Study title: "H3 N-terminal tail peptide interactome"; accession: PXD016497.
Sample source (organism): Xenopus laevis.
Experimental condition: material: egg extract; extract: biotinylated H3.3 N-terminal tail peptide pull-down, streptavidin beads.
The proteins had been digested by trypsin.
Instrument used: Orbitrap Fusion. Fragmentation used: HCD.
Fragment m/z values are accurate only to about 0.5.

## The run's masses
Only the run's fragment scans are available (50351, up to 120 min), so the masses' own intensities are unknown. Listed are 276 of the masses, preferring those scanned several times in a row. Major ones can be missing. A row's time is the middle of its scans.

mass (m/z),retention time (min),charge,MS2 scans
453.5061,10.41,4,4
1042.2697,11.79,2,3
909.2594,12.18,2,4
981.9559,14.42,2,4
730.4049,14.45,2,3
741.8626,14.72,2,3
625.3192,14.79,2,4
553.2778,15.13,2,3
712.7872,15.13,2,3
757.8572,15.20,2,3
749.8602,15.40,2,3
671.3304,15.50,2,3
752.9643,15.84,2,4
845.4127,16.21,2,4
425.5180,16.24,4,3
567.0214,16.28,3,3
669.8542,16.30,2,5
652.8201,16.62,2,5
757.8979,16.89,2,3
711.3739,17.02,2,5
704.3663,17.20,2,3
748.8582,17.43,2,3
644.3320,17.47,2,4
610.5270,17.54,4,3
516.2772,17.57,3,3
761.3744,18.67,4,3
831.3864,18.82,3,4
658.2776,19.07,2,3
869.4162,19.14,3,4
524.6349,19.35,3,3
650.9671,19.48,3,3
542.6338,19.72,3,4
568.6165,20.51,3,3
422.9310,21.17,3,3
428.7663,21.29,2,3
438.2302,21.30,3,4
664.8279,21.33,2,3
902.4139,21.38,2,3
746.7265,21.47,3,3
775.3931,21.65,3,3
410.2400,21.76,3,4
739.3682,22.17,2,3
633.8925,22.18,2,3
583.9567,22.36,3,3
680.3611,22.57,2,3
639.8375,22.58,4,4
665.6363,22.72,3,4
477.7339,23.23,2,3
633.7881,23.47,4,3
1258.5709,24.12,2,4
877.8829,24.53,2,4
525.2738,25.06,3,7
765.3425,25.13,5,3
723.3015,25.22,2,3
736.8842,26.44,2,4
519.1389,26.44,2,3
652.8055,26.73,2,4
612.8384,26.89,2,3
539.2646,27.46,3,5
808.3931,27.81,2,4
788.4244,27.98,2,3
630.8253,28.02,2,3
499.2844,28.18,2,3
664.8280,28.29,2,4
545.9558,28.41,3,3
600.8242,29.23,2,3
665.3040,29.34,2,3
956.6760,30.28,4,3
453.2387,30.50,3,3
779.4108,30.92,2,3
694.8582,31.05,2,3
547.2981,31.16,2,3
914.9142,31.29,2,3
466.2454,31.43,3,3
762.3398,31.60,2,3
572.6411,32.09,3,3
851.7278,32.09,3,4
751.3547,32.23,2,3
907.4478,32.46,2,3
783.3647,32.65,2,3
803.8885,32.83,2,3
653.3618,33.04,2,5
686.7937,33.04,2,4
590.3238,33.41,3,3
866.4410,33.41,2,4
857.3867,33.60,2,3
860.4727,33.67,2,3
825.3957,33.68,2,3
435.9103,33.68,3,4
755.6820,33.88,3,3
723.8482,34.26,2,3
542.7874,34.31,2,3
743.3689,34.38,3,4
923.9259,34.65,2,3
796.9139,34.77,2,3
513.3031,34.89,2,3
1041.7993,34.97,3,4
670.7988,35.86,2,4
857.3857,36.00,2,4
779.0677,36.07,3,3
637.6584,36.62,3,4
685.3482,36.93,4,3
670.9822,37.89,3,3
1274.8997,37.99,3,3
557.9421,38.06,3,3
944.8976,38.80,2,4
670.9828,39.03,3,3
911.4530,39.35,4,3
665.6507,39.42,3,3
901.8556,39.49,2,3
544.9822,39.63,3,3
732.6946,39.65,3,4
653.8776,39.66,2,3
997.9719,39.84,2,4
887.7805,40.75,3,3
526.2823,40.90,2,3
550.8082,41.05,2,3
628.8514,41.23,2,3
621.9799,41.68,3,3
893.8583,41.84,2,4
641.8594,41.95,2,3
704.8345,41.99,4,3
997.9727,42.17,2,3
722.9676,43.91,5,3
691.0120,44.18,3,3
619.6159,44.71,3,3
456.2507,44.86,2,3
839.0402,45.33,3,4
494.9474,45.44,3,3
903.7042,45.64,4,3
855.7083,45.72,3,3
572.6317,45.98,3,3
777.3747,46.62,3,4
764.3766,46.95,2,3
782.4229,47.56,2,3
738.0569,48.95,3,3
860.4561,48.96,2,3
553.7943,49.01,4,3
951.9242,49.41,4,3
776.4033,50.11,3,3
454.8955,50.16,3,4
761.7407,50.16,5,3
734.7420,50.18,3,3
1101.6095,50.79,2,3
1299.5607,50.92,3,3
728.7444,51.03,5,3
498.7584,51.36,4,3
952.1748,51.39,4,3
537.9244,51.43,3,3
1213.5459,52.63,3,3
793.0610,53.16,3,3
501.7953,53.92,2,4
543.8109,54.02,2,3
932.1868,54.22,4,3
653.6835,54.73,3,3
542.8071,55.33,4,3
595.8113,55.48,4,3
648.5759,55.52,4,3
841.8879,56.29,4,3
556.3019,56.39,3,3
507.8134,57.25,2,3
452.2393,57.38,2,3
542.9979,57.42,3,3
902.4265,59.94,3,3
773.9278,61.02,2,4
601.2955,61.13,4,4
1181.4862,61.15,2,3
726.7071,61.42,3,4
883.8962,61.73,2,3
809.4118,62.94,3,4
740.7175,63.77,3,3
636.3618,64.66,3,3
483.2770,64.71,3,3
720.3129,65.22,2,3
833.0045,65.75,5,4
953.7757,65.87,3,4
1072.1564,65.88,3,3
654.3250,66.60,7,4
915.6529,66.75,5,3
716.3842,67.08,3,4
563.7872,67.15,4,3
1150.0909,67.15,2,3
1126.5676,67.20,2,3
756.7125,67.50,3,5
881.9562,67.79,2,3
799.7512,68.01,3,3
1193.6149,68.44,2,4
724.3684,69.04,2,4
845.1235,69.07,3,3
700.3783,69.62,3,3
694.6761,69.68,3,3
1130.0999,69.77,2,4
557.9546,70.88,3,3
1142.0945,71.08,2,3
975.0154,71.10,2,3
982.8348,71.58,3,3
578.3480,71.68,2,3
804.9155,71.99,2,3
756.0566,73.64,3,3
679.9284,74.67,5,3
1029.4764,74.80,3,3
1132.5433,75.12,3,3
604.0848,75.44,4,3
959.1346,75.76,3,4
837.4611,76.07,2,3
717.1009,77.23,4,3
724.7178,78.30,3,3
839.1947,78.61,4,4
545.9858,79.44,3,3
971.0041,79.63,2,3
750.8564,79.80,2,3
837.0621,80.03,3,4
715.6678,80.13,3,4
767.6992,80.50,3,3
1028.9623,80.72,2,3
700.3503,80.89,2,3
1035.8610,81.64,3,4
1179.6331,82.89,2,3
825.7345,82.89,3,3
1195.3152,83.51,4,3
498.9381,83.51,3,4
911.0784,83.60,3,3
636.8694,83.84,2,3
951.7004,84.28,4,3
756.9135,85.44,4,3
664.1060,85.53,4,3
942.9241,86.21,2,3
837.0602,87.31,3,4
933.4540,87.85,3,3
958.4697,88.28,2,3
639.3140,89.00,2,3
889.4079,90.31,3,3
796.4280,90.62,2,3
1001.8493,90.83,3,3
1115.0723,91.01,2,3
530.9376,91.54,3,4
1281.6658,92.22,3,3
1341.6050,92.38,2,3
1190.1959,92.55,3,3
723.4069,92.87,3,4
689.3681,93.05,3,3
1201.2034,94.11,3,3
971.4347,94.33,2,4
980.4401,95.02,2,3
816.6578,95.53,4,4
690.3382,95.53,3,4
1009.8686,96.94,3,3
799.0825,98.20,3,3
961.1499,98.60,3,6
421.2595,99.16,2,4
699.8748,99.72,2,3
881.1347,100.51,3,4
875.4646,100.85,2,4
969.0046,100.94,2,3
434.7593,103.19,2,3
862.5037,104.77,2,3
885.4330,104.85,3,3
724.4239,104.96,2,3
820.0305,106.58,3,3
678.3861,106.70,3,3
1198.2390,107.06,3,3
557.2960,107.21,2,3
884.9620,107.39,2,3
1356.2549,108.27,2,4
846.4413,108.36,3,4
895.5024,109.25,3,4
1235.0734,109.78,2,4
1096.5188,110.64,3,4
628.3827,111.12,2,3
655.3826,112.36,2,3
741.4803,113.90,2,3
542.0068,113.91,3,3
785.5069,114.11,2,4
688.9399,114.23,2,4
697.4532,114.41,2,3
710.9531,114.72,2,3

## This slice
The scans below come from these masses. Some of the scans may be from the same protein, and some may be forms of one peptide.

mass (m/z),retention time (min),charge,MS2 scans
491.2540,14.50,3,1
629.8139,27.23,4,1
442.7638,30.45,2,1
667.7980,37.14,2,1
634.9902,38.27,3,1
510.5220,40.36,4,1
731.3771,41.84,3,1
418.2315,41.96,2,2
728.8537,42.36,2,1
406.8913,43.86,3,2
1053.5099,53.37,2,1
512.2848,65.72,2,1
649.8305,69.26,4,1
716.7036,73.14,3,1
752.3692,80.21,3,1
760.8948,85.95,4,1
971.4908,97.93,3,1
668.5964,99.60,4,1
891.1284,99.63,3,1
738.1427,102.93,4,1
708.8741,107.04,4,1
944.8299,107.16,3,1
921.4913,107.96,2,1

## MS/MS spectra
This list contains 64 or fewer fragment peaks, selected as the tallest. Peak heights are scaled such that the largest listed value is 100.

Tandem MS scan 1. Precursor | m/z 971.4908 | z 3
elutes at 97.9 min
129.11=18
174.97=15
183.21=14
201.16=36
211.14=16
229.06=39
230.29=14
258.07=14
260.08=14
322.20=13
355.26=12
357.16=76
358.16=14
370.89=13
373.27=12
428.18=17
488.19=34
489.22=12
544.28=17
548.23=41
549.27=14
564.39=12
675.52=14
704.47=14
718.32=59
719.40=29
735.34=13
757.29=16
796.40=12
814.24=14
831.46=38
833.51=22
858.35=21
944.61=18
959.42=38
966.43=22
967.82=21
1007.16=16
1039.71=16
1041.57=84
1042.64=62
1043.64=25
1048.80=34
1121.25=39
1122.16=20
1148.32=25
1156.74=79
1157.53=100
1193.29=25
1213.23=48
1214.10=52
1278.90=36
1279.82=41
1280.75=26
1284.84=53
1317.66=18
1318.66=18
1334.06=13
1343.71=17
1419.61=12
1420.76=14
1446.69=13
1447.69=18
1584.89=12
Peptide call: VEQMIANDNSLNHEYLPILGLPEFR
Probability correct: 0.99
Competing matches: n/a
Protein: Aspartate aminotransferase (got1.S, Q7ZTK9)
Identified fragments:
174.97 → y1
201.16 → a2
211.14 → b2-18
229.06 → b2
322.20 → y2
357.16 → b3
358.16 → b3 M+1
488.19 → b4
489.22 → b4 M+1
548.23 → y4
549.27 → y4 M+1
718.32 → y6
719.40 → y6 M+1
831.46 → y7
944.61 → y8
1041.57 → y9
1042.64 → y9 M+1
1121.25 → y19^2+
1156.74 → y20^2+
1213.23 → y21^2+
1278.90 → y22^2+
1317.66 → y11
1318.66 → y11 M+1
1446.69 → y12

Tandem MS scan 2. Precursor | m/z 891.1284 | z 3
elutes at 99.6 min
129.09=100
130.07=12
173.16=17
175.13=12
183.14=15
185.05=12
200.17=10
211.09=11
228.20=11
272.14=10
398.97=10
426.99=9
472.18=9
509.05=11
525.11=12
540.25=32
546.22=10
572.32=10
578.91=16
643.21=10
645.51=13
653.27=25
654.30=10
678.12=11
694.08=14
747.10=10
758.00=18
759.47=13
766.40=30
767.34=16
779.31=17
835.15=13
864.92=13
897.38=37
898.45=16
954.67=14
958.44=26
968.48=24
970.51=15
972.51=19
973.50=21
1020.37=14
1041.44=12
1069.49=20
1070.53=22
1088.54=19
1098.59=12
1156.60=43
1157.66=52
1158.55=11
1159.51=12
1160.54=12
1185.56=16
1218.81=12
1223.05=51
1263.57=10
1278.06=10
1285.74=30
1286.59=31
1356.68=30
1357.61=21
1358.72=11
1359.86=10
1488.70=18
Peptide call: KVPALKDGDFLMAESTAMLLYMAR
Probability correct: 0.99
Competing matches: n/a
Protein: glutathione transferase (gstt1.L, Q6INS0)
Identified fragments:
175.13 → y1
200.17 → a2
211.09 → b2-17
228.20 → b2 or y2-18
540.25 → y4
578.91 → y10^2+
653.27 → y5
654.30 → y5 M+1
694.08 → b13^2+
759.47 → y20^3+
766.40 → y6
767.34 → y6 M+1
897.38 → y7
898.45 → y7 M+1
968.48 → y8
1069.49 → y9
1156.60 → y10
1223.05 → y22^2+
1285.74 → y11
1356.68 → y12
1357.61 → y12 M+1

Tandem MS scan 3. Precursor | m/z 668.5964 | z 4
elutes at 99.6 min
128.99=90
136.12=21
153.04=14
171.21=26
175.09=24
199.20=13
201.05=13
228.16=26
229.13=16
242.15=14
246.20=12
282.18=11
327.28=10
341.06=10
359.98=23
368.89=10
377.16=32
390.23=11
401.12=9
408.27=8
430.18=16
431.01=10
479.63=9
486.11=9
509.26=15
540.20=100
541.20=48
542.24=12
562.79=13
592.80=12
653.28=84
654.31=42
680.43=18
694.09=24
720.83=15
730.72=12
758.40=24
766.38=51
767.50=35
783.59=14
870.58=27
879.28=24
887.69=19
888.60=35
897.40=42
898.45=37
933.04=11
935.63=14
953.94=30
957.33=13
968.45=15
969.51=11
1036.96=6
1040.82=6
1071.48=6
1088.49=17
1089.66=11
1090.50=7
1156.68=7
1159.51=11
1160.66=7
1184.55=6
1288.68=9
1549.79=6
Same neutral mass as scan 2, in a different charge state and at about the same time. Recurring here: scan 2's b13^2+, y1, y4, y5, y6, y7 and y8.
Peptide call: KVPALKDGDFLMAESTAMLLYMAR
Probability correct: 0.99
Competing matches: n/a
Protein: glutathione transferase (gstt1.L, Q6INS0)
Identified fragments:
136.12 → Imm-Y
175.09 → y1
228.16 → b2
246.20 → y2
327.28 → y5^2+
377.16 → y3
509.26 → b5
540.20 → y4
541.20 → y4 M+1
592.80 → b11^2+
653.28 → y5
654.31 → y5 M+1
694.09 → b13^2+
758.40 → b14^2+
766.38 → y6
897.40 → y7
953.94 → b18^2+
968.45 → y8
969.51 → y8 M+1
1071.48 → b10
1184.55 → b11

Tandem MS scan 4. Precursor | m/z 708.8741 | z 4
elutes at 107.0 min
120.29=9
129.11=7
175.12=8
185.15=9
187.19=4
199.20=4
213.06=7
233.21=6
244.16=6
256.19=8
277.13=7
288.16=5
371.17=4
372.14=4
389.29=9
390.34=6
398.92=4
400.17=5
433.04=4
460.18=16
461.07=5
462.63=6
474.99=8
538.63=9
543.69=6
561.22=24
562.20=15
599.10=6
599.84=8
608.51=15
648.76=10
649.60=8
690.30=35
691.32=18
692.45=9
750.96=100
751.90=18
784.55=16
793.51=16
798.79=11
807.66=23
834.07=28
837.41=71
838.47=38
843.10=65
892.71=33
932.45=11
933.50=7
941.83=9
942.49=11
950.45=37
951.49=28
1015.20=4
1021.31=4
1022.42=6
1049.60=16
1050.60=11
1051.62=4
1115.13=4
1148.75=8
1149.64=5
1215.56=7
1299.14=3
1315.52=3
Peptide call: RVKENEDDQTVADLAVVLFETATLR
Probability correct: 0.99
Competing matches: n/a
Protein: Endoplasmin (hsp90b1.S, Q6PAE3)
Identified fragments:
175.12 → y1
256.19 → b2
288.16 → y2
371.17 → y3-18
372.14 → y3-17
389.29 → y3
460.18 → y4
461.07 → y4 M+1
538.63 → b14^3+
561.22 → y5
608.51 → b10^2+
690.30 → y6
691.32 → y6 M+1
750.96 → b13^2+
798.79 → b14-17^2+ or b14-18^2+
807.66 → b14^2+
834.07 → b15-18^2+
837.41 → y7
838.47 → y7 M+1
843.10 → b15^2+
892.71 → b16^2+ or y24^3+
932.45 → y8-18
933.50 → y8-18 M+1
941.83 → b17^2+
950.45 → y8
951.49 → y8 M+1
1049.60 → y9
1050.60 → y9 M+1
1148.75 → y10
1149.64 → y10 M+1
1215.56 → b10

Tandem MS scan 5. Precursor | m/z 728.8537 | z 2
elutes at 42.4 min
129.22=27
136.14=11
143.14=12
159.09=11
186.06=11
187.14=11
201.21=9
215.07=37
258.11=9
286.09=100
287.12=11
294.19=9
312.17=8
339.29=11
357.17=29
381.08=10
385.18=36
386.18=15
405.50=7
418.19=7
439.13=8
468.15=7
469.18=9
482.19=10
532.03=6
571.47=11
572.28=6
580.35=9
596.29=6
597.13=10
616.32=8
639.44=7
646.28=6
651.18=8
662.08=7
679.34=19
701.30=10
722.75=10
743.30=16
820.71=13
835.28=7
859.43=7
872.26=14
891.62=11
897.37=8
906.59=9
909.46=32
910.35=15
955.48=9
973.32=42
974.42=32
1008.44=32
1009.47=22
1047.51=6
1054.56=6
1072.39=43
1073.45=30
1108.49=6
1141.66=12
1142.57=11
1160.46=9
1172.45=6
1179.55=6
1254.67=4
Peptide call: VDAVVTEFNTSM[+15.9949]K
Probability correct: 0.99
Competing matches: n/a
Protein: glutathione transferase (gstt1.L, Q6INS0)
Identified fragments:
187.14 → a2
215.07 → b2
258.11 → a3
286.09 → b3
294.19 → y2
357.17 → a4
381.08 → y3
385.18 → b4
482.19 → y4
596.29 → y5
679.34 → y12^2+
743.30 → y6
872.26 → y7
973.32 → y8
974.42 → y8 M+1
1054.56 → y9-18
1072.39 → y9
1073.45 → y9 M+1

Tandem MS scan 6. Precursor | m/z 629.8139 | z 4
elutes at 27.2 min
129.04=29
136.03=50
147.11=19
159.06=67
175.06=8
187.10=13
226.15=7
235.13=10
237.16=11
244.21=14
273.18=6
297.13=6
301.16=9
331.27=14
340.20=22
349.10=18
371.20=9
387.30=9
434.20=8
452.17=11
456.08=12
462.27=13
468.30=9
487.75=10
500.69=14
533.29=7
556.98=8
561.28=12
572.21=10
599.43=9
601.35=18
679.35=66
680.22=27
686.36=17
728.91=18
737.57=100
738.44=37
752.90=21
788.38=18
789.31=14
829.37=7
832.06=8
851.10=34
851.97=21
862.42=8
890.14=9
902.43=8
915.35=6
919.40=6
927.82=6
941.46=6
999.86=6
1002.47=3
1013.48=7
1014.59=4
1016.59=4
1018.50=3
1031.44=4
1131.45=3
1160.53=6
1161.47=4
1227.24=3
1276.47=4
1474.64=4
Peptide call: NWRDKETTEGMGVAYVPNHIAK
Probability correct: 0.99
Competing matches: n/a
Protein: Gelsolin (gsn.L, A0A8J1LI29)
Identified fragments:
129.04 → y1-18
136.03 → Imm-Y
147.11 → y1
159.06 → Imm-W
273.18 → a2
301.16 → b2
331.27 → y3
340.20 → y6^2+
434.20 → y12^3+
468.30 → y4
572.21 → b4
679.35 → y6
680.22 → y6 M+1
752.90 → b13^2+
788.38 → b14^2+
829.37 → b6
902.43 → a7
919.40 → b16^2+
941.46 → y8
1013.48 → b8-18
1014.59 → b8-18 M+1
1031.44 → b8
1160.53 → b9
1161.47 → b9 M+1

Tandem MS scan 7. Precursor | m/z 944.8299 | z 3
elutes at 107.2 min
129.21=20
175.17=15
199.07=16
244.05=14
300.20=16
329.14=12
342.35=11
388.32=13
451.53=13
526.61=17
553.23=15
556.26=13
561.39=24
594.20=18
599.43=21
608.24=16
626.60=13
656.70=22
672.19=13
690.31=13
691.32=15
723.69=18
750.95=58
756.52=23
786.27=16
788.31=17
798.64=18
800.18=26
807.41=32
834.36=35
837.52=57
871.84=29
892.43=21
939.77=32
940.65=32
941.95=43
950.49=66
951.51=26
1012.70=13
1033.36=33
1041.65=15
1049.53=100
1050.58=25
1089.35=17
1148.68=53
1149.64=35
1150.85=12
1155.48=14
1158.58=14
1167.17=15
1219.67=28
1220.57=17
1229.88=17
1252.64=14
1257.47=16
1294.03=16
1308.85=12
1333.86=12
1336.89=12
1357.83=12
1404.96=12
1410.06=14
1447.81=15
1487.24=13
The same neutral mass as scan 4, at another charge and at about the same time. The peaks in common include scan 4's b17^2+, y1, y5, y6, y7, y8, y9 and y10.
Peptide call: RVKENEDDQTVADLAVVLFETATLR
Probability correct: 0.99
Competing matches: n/a
Protein: Endoplasmin (hsp90b1.S, Q6PAE3)
Identified fragments:
175.17 → y1
561.39 → y5
599.43 → a5 or b10-18^2+
608.24 → b10^2+
690.31 → y6
750.95 → b13^2+
756.52 → b6
798.64 → b14-18^2+
807.41 → b14^2+
834.36 → b15-18^2+ or b15-17^2+
837.52 → y7
892.43 → b16^2+
941.95 → b17^2+
950.49 → y8
951.51 → y8 M+1
1049.53 → y9
1050.58 → y9 M+1
1148.68 → y10
1149.64 → y10 M+1
1219.67 → y11
1220.57 → y11 M+1
1447.81 → y13

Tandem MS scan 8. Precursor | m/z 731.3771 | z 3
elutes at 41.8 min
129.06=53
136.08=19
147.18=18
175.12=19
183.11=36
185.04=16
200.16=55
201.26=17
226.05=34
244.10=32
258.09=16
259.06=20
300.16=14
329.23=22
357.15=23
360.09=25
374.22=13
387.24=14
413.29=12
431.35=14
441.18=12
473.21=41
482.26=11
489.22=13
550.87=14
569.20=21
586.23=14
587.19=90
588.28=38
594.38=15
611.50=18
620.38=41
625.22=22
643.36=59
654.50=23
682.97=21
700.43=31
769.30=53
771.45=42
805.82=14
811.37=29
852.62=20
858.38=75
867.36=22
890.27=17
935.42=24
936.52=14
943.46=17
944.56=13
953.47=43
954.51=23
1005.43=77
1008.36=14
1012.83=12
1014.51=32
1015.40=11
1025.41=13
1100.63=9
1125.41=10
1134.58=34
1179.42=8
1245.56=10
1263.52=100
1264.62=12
Peptide call: KLDPDSIPSPQANELPSQQK
Probability correct: 0.90
Competing matches: n/a
Protein: Protein transport protein Sec24C isoform X1 (sec24c.L, A0A8J0T9Y2)
Identified fragments:
129.06 → y1-18
147.18 → y1
258.09 → y2-17
329.23 → a3
357.15 → b3
473.21 → y4-17
569.20 → b5
587.19 → y5
588.28 → y5 M+1
620.38 → y11^2+
625.22 → b12^2+
700.43 → y6
769.30 → b7 or y14^2+
811.37 → y7-18
935.42 → b9-18
936.52 → b9-18 M+1
943.46 → y8
953.47 → b9
954.51 → b9 M+1
1014.51 → y9
1015.40 → y9 M+1

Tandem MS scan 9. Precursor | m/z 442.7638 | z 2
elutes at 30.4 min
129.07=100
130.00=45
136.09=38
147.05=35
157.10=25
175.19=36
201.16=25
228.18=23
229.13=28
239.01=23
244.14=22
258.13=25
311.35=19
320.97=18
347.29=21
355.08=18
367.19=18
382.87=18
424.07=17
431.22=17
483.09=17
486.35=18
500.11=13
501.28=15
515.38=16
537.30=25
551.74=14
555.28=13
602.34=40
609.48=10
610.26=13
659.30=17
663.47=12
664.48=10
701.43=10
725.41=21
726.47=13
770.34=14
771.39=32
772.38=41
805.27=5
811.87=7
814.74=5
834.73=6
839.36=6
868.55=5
Peptide call: KPGTVGTPK
Probability correct: 0.85
Competing matches: n/a
Protein: Iporin isoform X1 (rusc2.S, A0A8J1M4L2)
Identified fragments:
129.07 → y1-18
147.05 → y1
244.14 → y2
367.19 → b4-17
501.28 → y5
602.34 → y6
659.30 → y7

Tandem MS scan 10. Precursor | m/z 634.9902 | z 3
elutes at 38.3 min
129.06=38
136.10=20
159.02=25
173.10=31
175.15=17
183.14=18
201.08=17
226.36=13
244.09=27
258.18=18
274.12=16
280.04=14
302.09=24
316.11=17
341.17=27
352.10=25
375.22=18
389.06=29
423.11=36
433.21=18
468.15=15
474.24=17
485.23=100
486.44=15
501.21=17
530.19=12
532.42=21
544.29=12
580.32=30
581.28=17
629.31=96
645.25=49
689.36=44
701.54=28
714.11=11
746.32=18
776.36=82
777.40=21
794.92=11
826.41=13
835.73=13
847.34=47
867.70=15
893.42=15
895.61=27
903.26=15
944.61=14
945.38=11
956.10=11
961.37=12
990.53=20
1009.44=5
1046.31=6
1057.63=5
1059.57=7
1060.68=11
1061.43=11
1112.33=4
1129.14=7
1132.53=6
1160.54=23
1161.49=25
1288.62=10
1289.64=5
Peptide call: LSDWIQTDSEVPQTRK
Probability correct: 0.99
Competing matches: n/a
Protein: Protein arginine N-methyltransferase 5 (LOC495515, Q5U491)
Identified fragments:
129.06 → y1-18
159.02 → Imm-W
173.10 → a2
183.14 → b2-18
201.08 → b2
316.11 → b3
468.15 → y12^3+
474.24 → a4
530.19 → y9^2+ or y13^3+
532.42 → y4
629.31 → y5
645.25 → y11^2+
701.54 → y12^2+
826.41 → b7-18
895.61 → y15^2+
944.61 → y8
1046.31 → b9
1059.57 → y9
1160.54 → y10
1288.62 → y11
1289.64 → y11 M+1

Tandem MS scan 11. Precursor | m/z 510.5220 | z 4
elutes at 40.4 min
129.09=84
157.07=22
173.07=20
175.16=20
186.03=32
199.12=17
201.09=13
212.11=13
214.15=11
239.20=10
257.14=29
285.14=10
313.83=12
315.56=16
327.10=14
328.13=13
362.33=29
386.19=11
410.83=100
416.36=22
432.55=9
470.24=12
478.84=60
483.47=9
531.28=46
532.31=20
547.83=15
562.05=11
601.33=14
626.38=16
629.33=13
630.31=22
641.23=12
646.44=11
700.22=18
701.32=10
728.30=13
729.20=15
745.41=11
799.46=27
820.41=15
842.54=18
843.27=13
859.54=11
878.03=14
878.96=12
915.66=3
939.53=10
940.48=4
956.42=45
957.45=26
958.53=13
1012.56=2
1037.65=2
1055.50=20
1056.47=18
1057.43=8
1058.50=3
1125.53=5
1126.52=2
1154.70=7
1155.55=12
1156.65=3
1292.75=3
Peptide call: AGGVASGFTHVVPNDVDIKR
Probability correct: 0.99
Competing matches: n/a
Protein: Gelsolin (gsn.L, A0A8J1LI29)
Identified fragments:
129.09 → b2
157.07 → y1-18
175.16 → y1
186.03 → b3
257.14 → a4
285.14 → b4
416.36 → y3
478.84 → y8^2+
531.28 → y4
532.31 → y4 M+1
562.05 → y15^3+
629.33 → b8-18
630.31 → y5
646.44 → y11^2+
728.30 → y6-17
745.41 → y6
842.54 → y15^2+
859.54 → y7
878.03 → y16^2+
956.42 → y8
957.45 → y8 M+1
1055.50 → y9
1154.70 → y10

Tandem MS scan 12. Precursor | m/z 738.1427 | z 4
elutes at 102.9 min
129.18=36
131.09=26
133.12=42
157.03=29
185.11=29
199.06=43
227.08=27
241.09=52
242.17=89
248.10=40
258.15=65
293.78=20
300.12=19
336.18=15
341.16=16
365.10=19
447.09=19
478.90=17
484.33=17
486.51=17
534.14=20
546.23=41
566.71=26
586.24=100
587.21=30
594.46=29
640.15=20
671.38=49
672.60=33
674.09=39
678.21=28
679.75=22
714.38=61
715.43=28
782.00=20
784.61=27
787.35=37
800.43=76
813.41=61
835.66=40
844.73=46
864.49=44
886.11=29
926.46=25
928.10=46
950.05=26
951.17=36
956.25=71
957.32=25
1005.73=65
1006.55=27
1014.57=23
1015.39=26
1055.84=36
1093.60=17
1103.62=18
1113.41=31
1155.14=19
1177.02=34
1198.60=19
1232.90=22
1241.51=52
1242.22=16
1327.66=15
Peptide call: IQVQEQDVVLQSIDRAIETIHNAAMK
Probability correct: 0.99
Competing matches: n/a
Protein: NCK interacting protein with SH3 domain L homeolog isoform X2 (nckipsd.L, A0A8J1MU56)
Identified fragments:
129.18 → y1-18
242.17 → b2
336.18 → y6^2+
341.16 → b3
534.14 → y5
671.38 → y6
678.21 → y12^2+
835.66 → y15^2+
956.25 → y17^2+
1005.73 → y18^2+
1014.57 → y9
1103.62 → y20-18^2+
1177.02 → y21^2+
1198.60 → y11
1241.51 → y22^2+
1327.66 → b24-18^2+

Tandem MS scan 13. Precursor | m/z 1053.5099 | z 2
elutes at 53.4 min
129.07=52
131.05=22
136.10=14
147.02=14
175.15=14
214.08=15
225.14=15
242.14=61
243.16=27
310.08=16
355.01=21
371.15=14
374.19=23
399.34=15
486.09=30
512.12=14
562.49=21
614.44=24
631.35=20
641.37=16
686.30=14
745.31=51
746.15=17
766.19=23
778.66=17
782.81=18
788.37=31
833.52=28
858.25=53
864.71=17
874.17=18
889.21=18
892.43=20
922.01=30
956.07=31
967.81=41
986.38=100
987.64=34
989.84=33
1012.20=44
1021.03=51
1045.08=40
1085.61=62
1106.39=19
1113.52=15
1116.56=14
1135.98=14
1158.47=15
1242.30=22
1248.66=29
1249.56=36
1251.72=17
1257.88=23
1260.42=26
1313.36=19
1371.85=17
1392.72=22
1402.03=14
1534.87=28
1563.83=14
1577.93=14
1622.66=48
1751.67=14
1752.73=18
Peptide call: IQIEDDGSYVQINQEGAAR
Probability correct: 0.99
Competing matches: n/a
Protein: Nuclear prelamin A recognition factor-like protein (XELAEV_18047778mg, A0A974BVB2)
Identified fragments:
136.10 → Imm-Y
175.15 → y1
214.08 → a2
225.14 → b2-17
242.14 → b2
355.01 → b3
374.19 → y4
486.09 → y5-17
631.35 → y6
686.30 → a6
745.31 → y7
746.15 → y7 M+1
858.25 → b8 or y8
986.38 → y9
1085.61 → y10
1248.66 → y11 or b11
1392.72 → y13
1622.66 → y15
1751.67 → y16
1752.73 → y16 M+1

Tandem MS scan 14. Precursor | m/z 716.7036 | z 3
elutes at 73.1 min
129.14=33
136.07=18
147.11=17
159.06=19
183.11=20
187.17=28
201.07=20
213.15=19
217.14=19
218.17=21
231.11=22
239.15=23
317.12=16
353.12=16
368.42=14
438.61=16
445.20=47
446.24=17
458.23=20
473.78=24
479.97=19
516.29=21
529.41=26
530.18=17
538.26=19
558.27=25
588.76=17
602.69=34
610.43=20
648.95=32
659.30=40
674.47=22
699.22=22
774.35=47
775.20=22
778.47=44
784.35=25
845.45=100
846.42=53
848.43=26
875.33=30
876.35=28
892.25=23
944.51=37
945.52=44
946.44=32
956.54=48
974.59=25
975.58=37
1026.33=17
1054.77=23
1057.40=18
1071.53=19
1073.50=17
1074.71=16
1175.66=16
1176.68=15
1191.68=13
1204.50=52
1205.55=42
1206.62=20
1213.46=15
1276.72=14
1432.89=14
Peptide call: VSSGRDLGCVTEVADTLGAVAK
Probability correct: 0.99
Competing matches: n/a
Protein: Protein arginine N-methyltransferase 5 (LOC495515, Q5U491)
Identified fragments:
129.14 → y1-18
147.11 → y1
159.06 → a2 or y3^2+
187.17 → b2
201.07 → y2-17
218.17 → y2
317.12 → y3
438.61 → b9^2+
445.20 → y5
446.24 → y5 M+1
529.41 → b11-18^2+
538.26 → b11^2+
558.27 → y6
602.69 → b12^2+
659.30 → y7
774.35 → y8
775.20 → y8 M+1
845.45 → y9
846.42 → y9 M+1
875.33 → b9
944.51 → y10
1073.50 → y11
1204.50 → b12
1205.55 → b12 M+1

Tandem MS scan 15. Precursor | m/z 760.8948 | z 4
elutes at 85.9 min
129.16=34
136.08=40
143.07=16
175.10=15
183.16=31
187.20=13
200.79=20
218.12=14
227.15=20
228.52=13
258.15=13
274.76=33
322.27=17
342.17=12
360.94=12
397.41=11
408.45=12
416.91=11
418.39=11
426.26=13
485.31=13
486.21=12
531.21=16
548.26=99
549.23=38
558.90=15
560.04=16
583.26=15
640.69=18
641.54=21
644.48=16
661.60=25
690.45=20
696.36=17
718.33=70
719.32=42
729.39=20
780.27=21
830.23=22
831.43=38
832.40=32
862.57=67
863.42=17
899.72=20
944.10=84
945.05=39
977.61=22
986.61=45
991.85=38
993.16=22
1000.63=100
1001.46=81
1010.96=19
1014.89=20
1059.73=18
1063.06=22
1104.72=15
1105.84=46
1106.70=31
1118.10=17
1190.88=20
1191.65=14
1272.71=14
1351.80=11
Against scan 1, this peptide measures about 128.10 Da heavier. Recurring here: that scan's y1, y2, y4, y6 and y7. Moved by the same mass: scan 1's b3 to 485.31 (b4 here).
Peptide call: KVEQMIANDNSLNHEYLPILGLPEFR
Probability correct: 0.90
Competing matches: n/a
Protein: Aspartate aminotransferase (got1.S, Q7ZTK9)
Identified fragments:
136.08 → Imm-Y
175.10 → y1
274.76 → y4^2+
322.27 → y2
485.31 → b4
531.21 → y4-17
548.26 → y4
549.23 → y4 M+1
718.33 → y6
719.32 → y6 M+1
729.39 → b6 or b13^2+
831.43 → y7
862.57 → b15^2+
944.10 → b16^2+
1000.63 → b17^2+
1105.84 → b19^2+
1190.88 → b21^2+

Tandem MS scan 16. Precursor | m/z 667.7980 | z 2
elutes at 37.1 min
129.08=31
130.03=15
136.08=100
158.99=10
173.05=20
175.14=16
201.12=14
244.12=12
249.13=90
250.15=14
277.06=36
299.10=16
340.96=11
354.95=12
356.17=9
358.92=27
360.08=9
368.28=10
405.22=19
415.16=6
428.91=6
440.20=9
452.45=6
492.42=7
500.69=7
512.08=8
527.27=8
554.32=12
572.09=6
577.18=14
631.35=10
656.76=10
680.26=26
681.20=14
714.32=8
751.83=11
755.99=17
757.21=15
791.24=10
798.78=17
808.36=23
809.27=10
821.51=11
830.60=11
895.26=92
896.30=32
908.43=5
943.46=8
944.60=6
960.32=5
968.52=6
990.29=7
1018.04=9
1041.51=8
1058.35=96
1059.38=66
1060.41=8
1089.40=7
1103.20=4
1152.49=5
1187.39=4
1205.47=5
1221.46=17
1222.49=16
Peptide call: IYYSQCGDVMR
Probability correct: 0.99
Competing matches: n/a
Protein: MGC84744 protein (myl6.L, Q68ET0)
Identified fragments:
136.08 → Imm-Y
175.14 → y1
249.13 → a2
277.06 → b2
405.22 → y3
440.20 → b3
527.27 → b4
577.18 → y5
680.26 → y6
681.20 → y6 M+1
791.24 → y7-17
808.36 → y7
809.27 → y7 M+1
895.26 → y8
896.30 → y8 M+1
1058.35 → y9
1059.38 → y9 M+1
1221.46 → y10
1222.49 → y10 M+1

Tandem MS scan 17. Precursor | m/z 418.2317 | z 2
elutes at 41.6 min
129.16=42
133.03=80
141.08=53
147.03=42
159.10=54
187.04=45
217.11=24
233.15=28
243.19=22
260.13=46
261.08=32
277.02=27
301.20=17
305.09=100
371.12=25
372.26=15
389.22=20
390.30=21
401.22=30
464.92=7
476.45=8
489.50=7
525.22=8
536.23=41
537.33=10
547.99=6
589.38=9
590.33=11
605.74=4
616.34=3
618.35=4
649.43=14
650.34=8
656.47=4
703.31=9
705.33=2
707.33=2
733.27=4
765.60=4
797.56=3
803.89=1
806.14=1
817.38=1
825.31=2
Peptide call: GEIFELK
Probability correct: 0.85
Competing matches: n/a
Protein: AP complex subunit beta (ap2b1.L, A0A8J1M541)
Identified fragments:
147.03 → y1
159.10 → a2
187.04 → b2
243.19 → y2-17
260.13 → y2
371.12 → y3-18
389.22 → y3
536.23 → y4
537.33 → y4 M+1
649.43 → y5

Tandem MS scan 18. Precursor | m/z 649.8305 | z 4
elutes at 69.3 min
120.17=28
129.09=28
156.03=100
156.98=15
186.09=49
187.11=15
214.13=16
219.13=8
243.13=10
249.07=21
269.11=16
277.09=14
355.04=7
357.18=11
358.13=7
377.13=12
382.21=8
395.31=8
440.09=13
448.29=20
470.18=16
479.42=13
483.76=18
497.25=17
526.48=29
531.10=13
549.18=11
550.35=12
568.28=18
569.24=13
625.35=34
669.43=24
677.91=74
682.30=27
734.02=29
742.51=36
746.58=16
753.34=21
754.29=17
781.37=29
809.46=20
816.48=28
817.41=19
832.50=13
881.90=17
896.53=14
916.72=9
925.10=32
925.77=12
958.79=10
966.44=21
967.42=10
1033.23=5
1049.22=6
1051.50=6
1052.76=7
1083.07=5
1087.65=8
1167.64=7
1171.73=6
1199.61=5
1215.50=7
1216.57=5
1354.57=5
Peptide call: NVKGPDGLNAFESTDNQAIKDLLH
Probability correct: 0.99
Competing matches: n/a
Protein: Myotrophin (mtpn, Q7T0Q1)
Identified fragments:
120.17 → Imm-F
156.03 → y1
186.09 → a2
214.13 → b2
249.07 → y4^2+ or b5^2+
269.11 → y2
382.21 → y3
448.29 → b9^2+
483.76 → b10^2+
497.25 → y4
526.48 → y9^2+
568.28 → y15^3+
625.35 → y5
677.91 → y12^2+
742.51 → y13^2+
781.37 → b8
809.46 → y7
966.44 → b10
967.42 → b10 M+1
1354.57 → y12

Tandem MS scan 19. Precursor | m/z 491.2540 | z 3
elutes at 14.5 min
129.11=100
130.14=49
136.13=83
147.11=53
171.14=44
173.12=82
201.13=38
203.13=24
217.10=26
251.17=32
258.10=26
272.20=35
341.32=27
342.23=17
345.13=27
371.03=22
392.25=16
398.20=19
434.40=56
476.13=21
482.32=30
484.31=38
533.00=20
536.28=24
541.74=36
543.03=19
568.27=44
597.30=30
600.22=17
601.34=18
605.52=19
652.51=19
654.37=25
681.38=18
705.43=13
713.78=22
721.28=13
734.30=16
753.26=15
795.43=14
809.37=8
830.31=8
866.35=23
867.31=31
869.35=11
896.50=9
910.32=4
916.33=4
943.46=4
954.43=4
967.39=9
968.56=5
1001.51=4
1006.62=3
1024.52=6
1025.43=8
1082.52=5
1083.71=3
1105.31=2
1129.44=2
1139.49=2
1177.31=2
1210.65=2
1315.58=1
Peptide call: KC[+47.9847]VELFVSKGADK
Probability correct: 0.40
Competing matches: n/a
Protein: Myotrophin (mtpn, Q7T0Q1), if the peptide is right
Identified fragments:
129.11 → y1-18
147.11 → y1
434.40 → b7^2+
533.00 → b9-18^2+
541.74 → b9^2+
605.52 → y6 or b11^2+
654.37 → b12-18^2+
867.31 → b7
954.43 → b8
1082.52 → b9
1083.71 → b9 M+1
1139.49 → b10
1210.65 → b11

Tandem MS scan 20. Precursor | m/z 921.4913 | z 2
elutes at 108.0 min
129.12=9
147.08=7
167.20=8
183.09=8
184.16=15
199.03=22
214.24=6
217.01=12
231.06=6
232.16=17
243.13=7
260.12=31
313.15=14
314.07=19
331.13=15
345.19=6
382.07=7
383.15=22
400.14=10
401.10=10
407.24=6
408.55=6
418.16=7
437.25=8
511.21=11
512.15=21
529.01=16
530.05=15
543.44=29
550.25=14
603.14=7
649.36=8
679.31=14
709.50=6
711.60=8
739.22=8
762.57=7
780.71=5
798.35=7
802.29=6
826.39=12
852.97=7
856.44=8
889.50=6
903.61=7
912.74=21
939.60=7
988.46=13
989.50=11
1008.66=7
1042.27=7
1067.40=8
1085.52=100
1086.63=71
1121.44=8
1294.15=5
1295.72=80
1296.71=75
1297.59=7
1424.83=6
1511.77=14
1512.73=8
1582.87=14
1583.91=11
Peptide call: QMASEPLPPELLEFLK
Probability correct: 0.99
Competing matches: n/a
Protein: glutathione transferase (gstt1.L, Q6INS0)
Identified fragments:
129.12 → y1-18
147.08 → y1
232.16 → a2
260.12 → y2
313.15 → b3-18
314.07 → b3-17
331.13 → b3
400.14 → b4-18
401.10 → b4-17
407.24 → y3
418.16 → b4
543.44 → y9^2+
649.36 → y5
739.22 → b7-18
762.57 → y6
826.39 → a8
912.74 → parent-18^2+
988.46 → y8
1085.52 → y9
1086.63 → y9 M+1
1295.72 → y11
1296.71 → y11 M+1
1424.83 → y12
1511.77 → y13
1512.73 → y13 M+1
1582.87 → y14
1583.91 → y14 M+1

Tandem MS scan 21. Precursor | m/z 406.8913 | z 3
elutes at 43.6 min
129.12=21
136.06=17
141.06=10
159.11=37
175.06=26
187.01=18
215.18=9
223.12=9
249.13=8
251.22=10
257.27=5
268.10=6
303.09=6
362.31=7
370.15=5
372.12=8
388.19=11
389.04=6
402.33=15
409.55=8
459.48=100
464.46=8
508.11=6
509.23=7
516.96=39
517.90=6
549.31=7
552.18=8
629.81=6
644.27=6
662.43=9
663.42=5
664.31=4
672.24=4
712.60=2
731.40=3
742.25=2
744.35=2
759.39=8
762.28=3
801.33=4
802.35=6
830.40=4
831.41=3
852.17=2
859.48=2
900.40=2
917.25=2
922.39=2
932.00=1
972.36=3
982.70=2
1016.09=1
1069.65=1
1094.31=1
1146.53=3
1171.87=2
Peptide call: DADVRLFQVR
Probability correct: 0.99
Competing matches: n/a
Protein: Gelsolin (gsn.L, A0A8J1LI29)
Identified fragments:
159.11 → a2
175.06 → y1
187.01 → b2
402.33 → y3
459.48 → y7^2+
516.96 → y8^2+
549.31 → y4
552.18 → y9^2+
662.43 → y5
663.42 → y5 M+1

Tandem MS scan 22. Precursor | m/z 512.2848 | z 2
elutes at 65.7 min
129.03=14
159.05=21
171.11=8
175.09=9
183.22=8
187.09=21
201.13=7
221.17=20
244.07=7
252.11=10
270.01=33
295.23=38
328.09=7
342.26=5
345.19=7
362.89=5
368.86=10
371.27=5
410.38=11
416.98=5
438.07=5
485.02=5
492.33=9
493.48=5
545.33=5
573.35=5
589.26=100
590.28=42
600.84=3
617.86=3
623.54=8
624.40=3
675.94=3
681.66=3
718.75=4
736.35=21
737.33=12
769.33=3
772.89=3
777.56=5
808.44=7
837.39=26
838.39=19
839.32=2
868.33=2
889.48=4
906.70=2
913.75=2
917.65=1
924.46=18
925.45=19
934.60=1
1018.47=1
Peptide call: VSTFPFLGR
Probability correct: 0.99
Competing matches: n/a
Protein: DNA polymerase (XELAEV_18036194mg, A0A974CIC7)
Identified fragments:
159.05 → a2
175.09 → y1
187.09 → b2
270.01 → b3-18
295.23 → y5^2+
328.09 → y3-17
345.19 → y3
368.86 → y6^2+
410.38 → y7-18^2+
492.33 → y4
589.26 → y5
590.28 → y5 M+1
736.35 → y6
737.33 → y6 M+1
837.39 → y7
924.46 → y8

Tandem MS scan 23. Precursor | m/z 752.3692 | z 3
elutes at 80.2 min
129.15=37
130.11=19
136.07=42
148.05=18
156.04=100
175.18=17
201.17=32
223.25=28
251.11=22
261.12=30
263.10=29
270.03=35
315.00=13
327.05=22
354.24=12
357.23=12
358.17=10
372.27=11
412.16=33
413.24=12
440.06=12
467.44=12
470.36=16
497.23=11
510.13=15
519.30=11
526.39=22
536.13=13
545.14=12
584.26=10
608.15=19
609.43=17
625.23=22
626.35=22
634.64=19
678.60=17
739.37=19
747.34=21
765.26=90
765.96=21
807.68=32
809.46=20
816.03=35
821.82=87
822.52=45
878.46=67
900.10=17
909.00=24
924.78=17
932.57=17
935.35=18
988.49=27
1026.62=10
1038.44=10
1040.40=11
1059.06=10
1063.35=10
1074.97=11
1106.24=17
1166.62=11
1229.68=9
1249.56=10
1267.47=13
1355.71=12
Against scan 18, this peptide measures about 341.21 Da lighter. Recurring here: that scan's y1, y4, y7 and y9^2+. Shifted by that mass: that scan's b8 to 440.06 (b5 here).
Peptide call: GPDGLNAFESTDNQAIKDLLH
Probability correct: 0.99
Competing matches: n/a
Protein: Myotrophin (mtpn, Q7T0Q1)
Identified fragments:
156.04 → y1
251.11 → y2-18
270.03 → b3
327.05 → b4
412.16 → a5
440.06 → b5
497.23 → y4
526.39 → y9^2+
536.13 → b6-18 or b11-18^2+
545.14 → b11^2+
584.26 → y10^2+
625.23 → b7 or y5
634.64 → y11^2+
809.46 → y7
816.03 → y14^2+ or b16^2+
988.49 → b10
1166.62 → y10
1249.56 → y11-18
1267.47 → y11

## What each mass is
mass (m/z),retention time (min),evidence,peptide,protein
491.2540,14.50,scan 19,KC[+47.9847]VELFVSKGADK (only a guess),"mtpn, if the peptide is right"
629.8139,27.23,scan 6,NWRDKETTEGMGVAYVPNHIAK,gsn.L
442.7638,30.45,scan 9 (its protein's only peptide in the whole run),KPGTVGTPK,rusc2.S (rests on one peptide)
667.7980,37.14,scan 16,IYYSQCGDVMR,myl6.L
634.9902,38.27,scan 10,LSDWIQTDSEVPQTRK,Protein arginine N-methyltransferase 5 (Q5U491)
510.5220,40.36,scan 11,AGGVASGFTHVVPNDVDIKR,gsn.L
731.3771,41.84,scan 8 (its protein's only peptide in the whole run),KLDPDSIPSPQANELPSQQK,sec24c.L (rests on one peptide)
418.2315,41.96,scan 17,GEIFELK,ap2b1.L
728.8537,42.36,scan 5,VDAVVTEFNTSM[+15.9949]K,gstt1.L
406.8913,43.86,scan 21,DADVRLFQVR,gsn.L
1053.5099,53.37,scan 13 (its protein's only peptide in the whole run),IQIEDDGSYVQINQEGAAR,Nuclear prelamin A recognition factor-like protein (A0A974BVB2) (rests on one peptide)
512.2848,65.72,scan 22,VSTFPFLGR,DNA polymerase (A0A974CIC7)
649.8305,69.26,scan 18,NVKGPDGLNAFESTDNQAIKDLLH,mtpn
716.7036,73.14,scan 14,VSSGRDLGCVTEVADTLGAVAK,Protein arginine N-methyltransferase 5 (Q5U491)
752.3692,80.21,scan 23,GPDGLNAFESTDNQAIKDLLH,mtpn
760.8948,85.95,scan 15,KVEQMIANDNSLNHEYLPILGLPEFR,got1.S
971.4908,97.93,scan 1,VEQMIANDNSLNHEYLPILGLPEFR,got1.S
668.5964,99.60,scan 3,KVPALKDGDFLMAESTAMLLYMAR,gstt1.L
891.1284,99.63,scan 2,KVPALKDGDFLMAESTAMLLYMAR,gstt1.L
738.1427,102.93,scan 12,IQVQEQDVVLQSIDRAIETIHNAAMK,nckipsd.L
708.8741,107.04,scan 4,RVKENEDDQTVADLAVVLFETATLR,hsp90b1.S
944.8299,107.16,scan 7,RVKENEDDQTVADLAVVLFETATLR,hsp90b1.S
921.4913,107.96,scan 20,QMASEPLPPELLEFLK,gstt1.L

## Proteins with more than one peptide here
- Scans 1 and 15: 2 peptides of Aspartate aminotransferase (got1.S, Q7ZTK9). These scans cover residues 54-79 of its 411 residues.
- Scans 2, 3, 5 and 20: 3 peptides of glutathione transferase (gstt1.L, Q6INS0). These scans cover residues 54-77, 134-146 and 220-235 of its 242 residues.
- Scans 6, 11 and 21: 3 peptides of Gelsolin (gsn.L, A0A8J1LI29). These scans cover residues 152-171, 378-399 and 548-557 of its 769 residues.
- Scans 10 and 14: 2 peptides of Protein arginine N-methyltransferase 5 (LOC495515, Q5U491). These scans cover residues 7-28 and 79-94 of its 631 residues.
- Scans 18 and 23: 2 peptides of Myotrophin (mtpn, Q7T0Q1). These scans cover residues 95-118 of its 118 residues. Scan 19 may belong here too.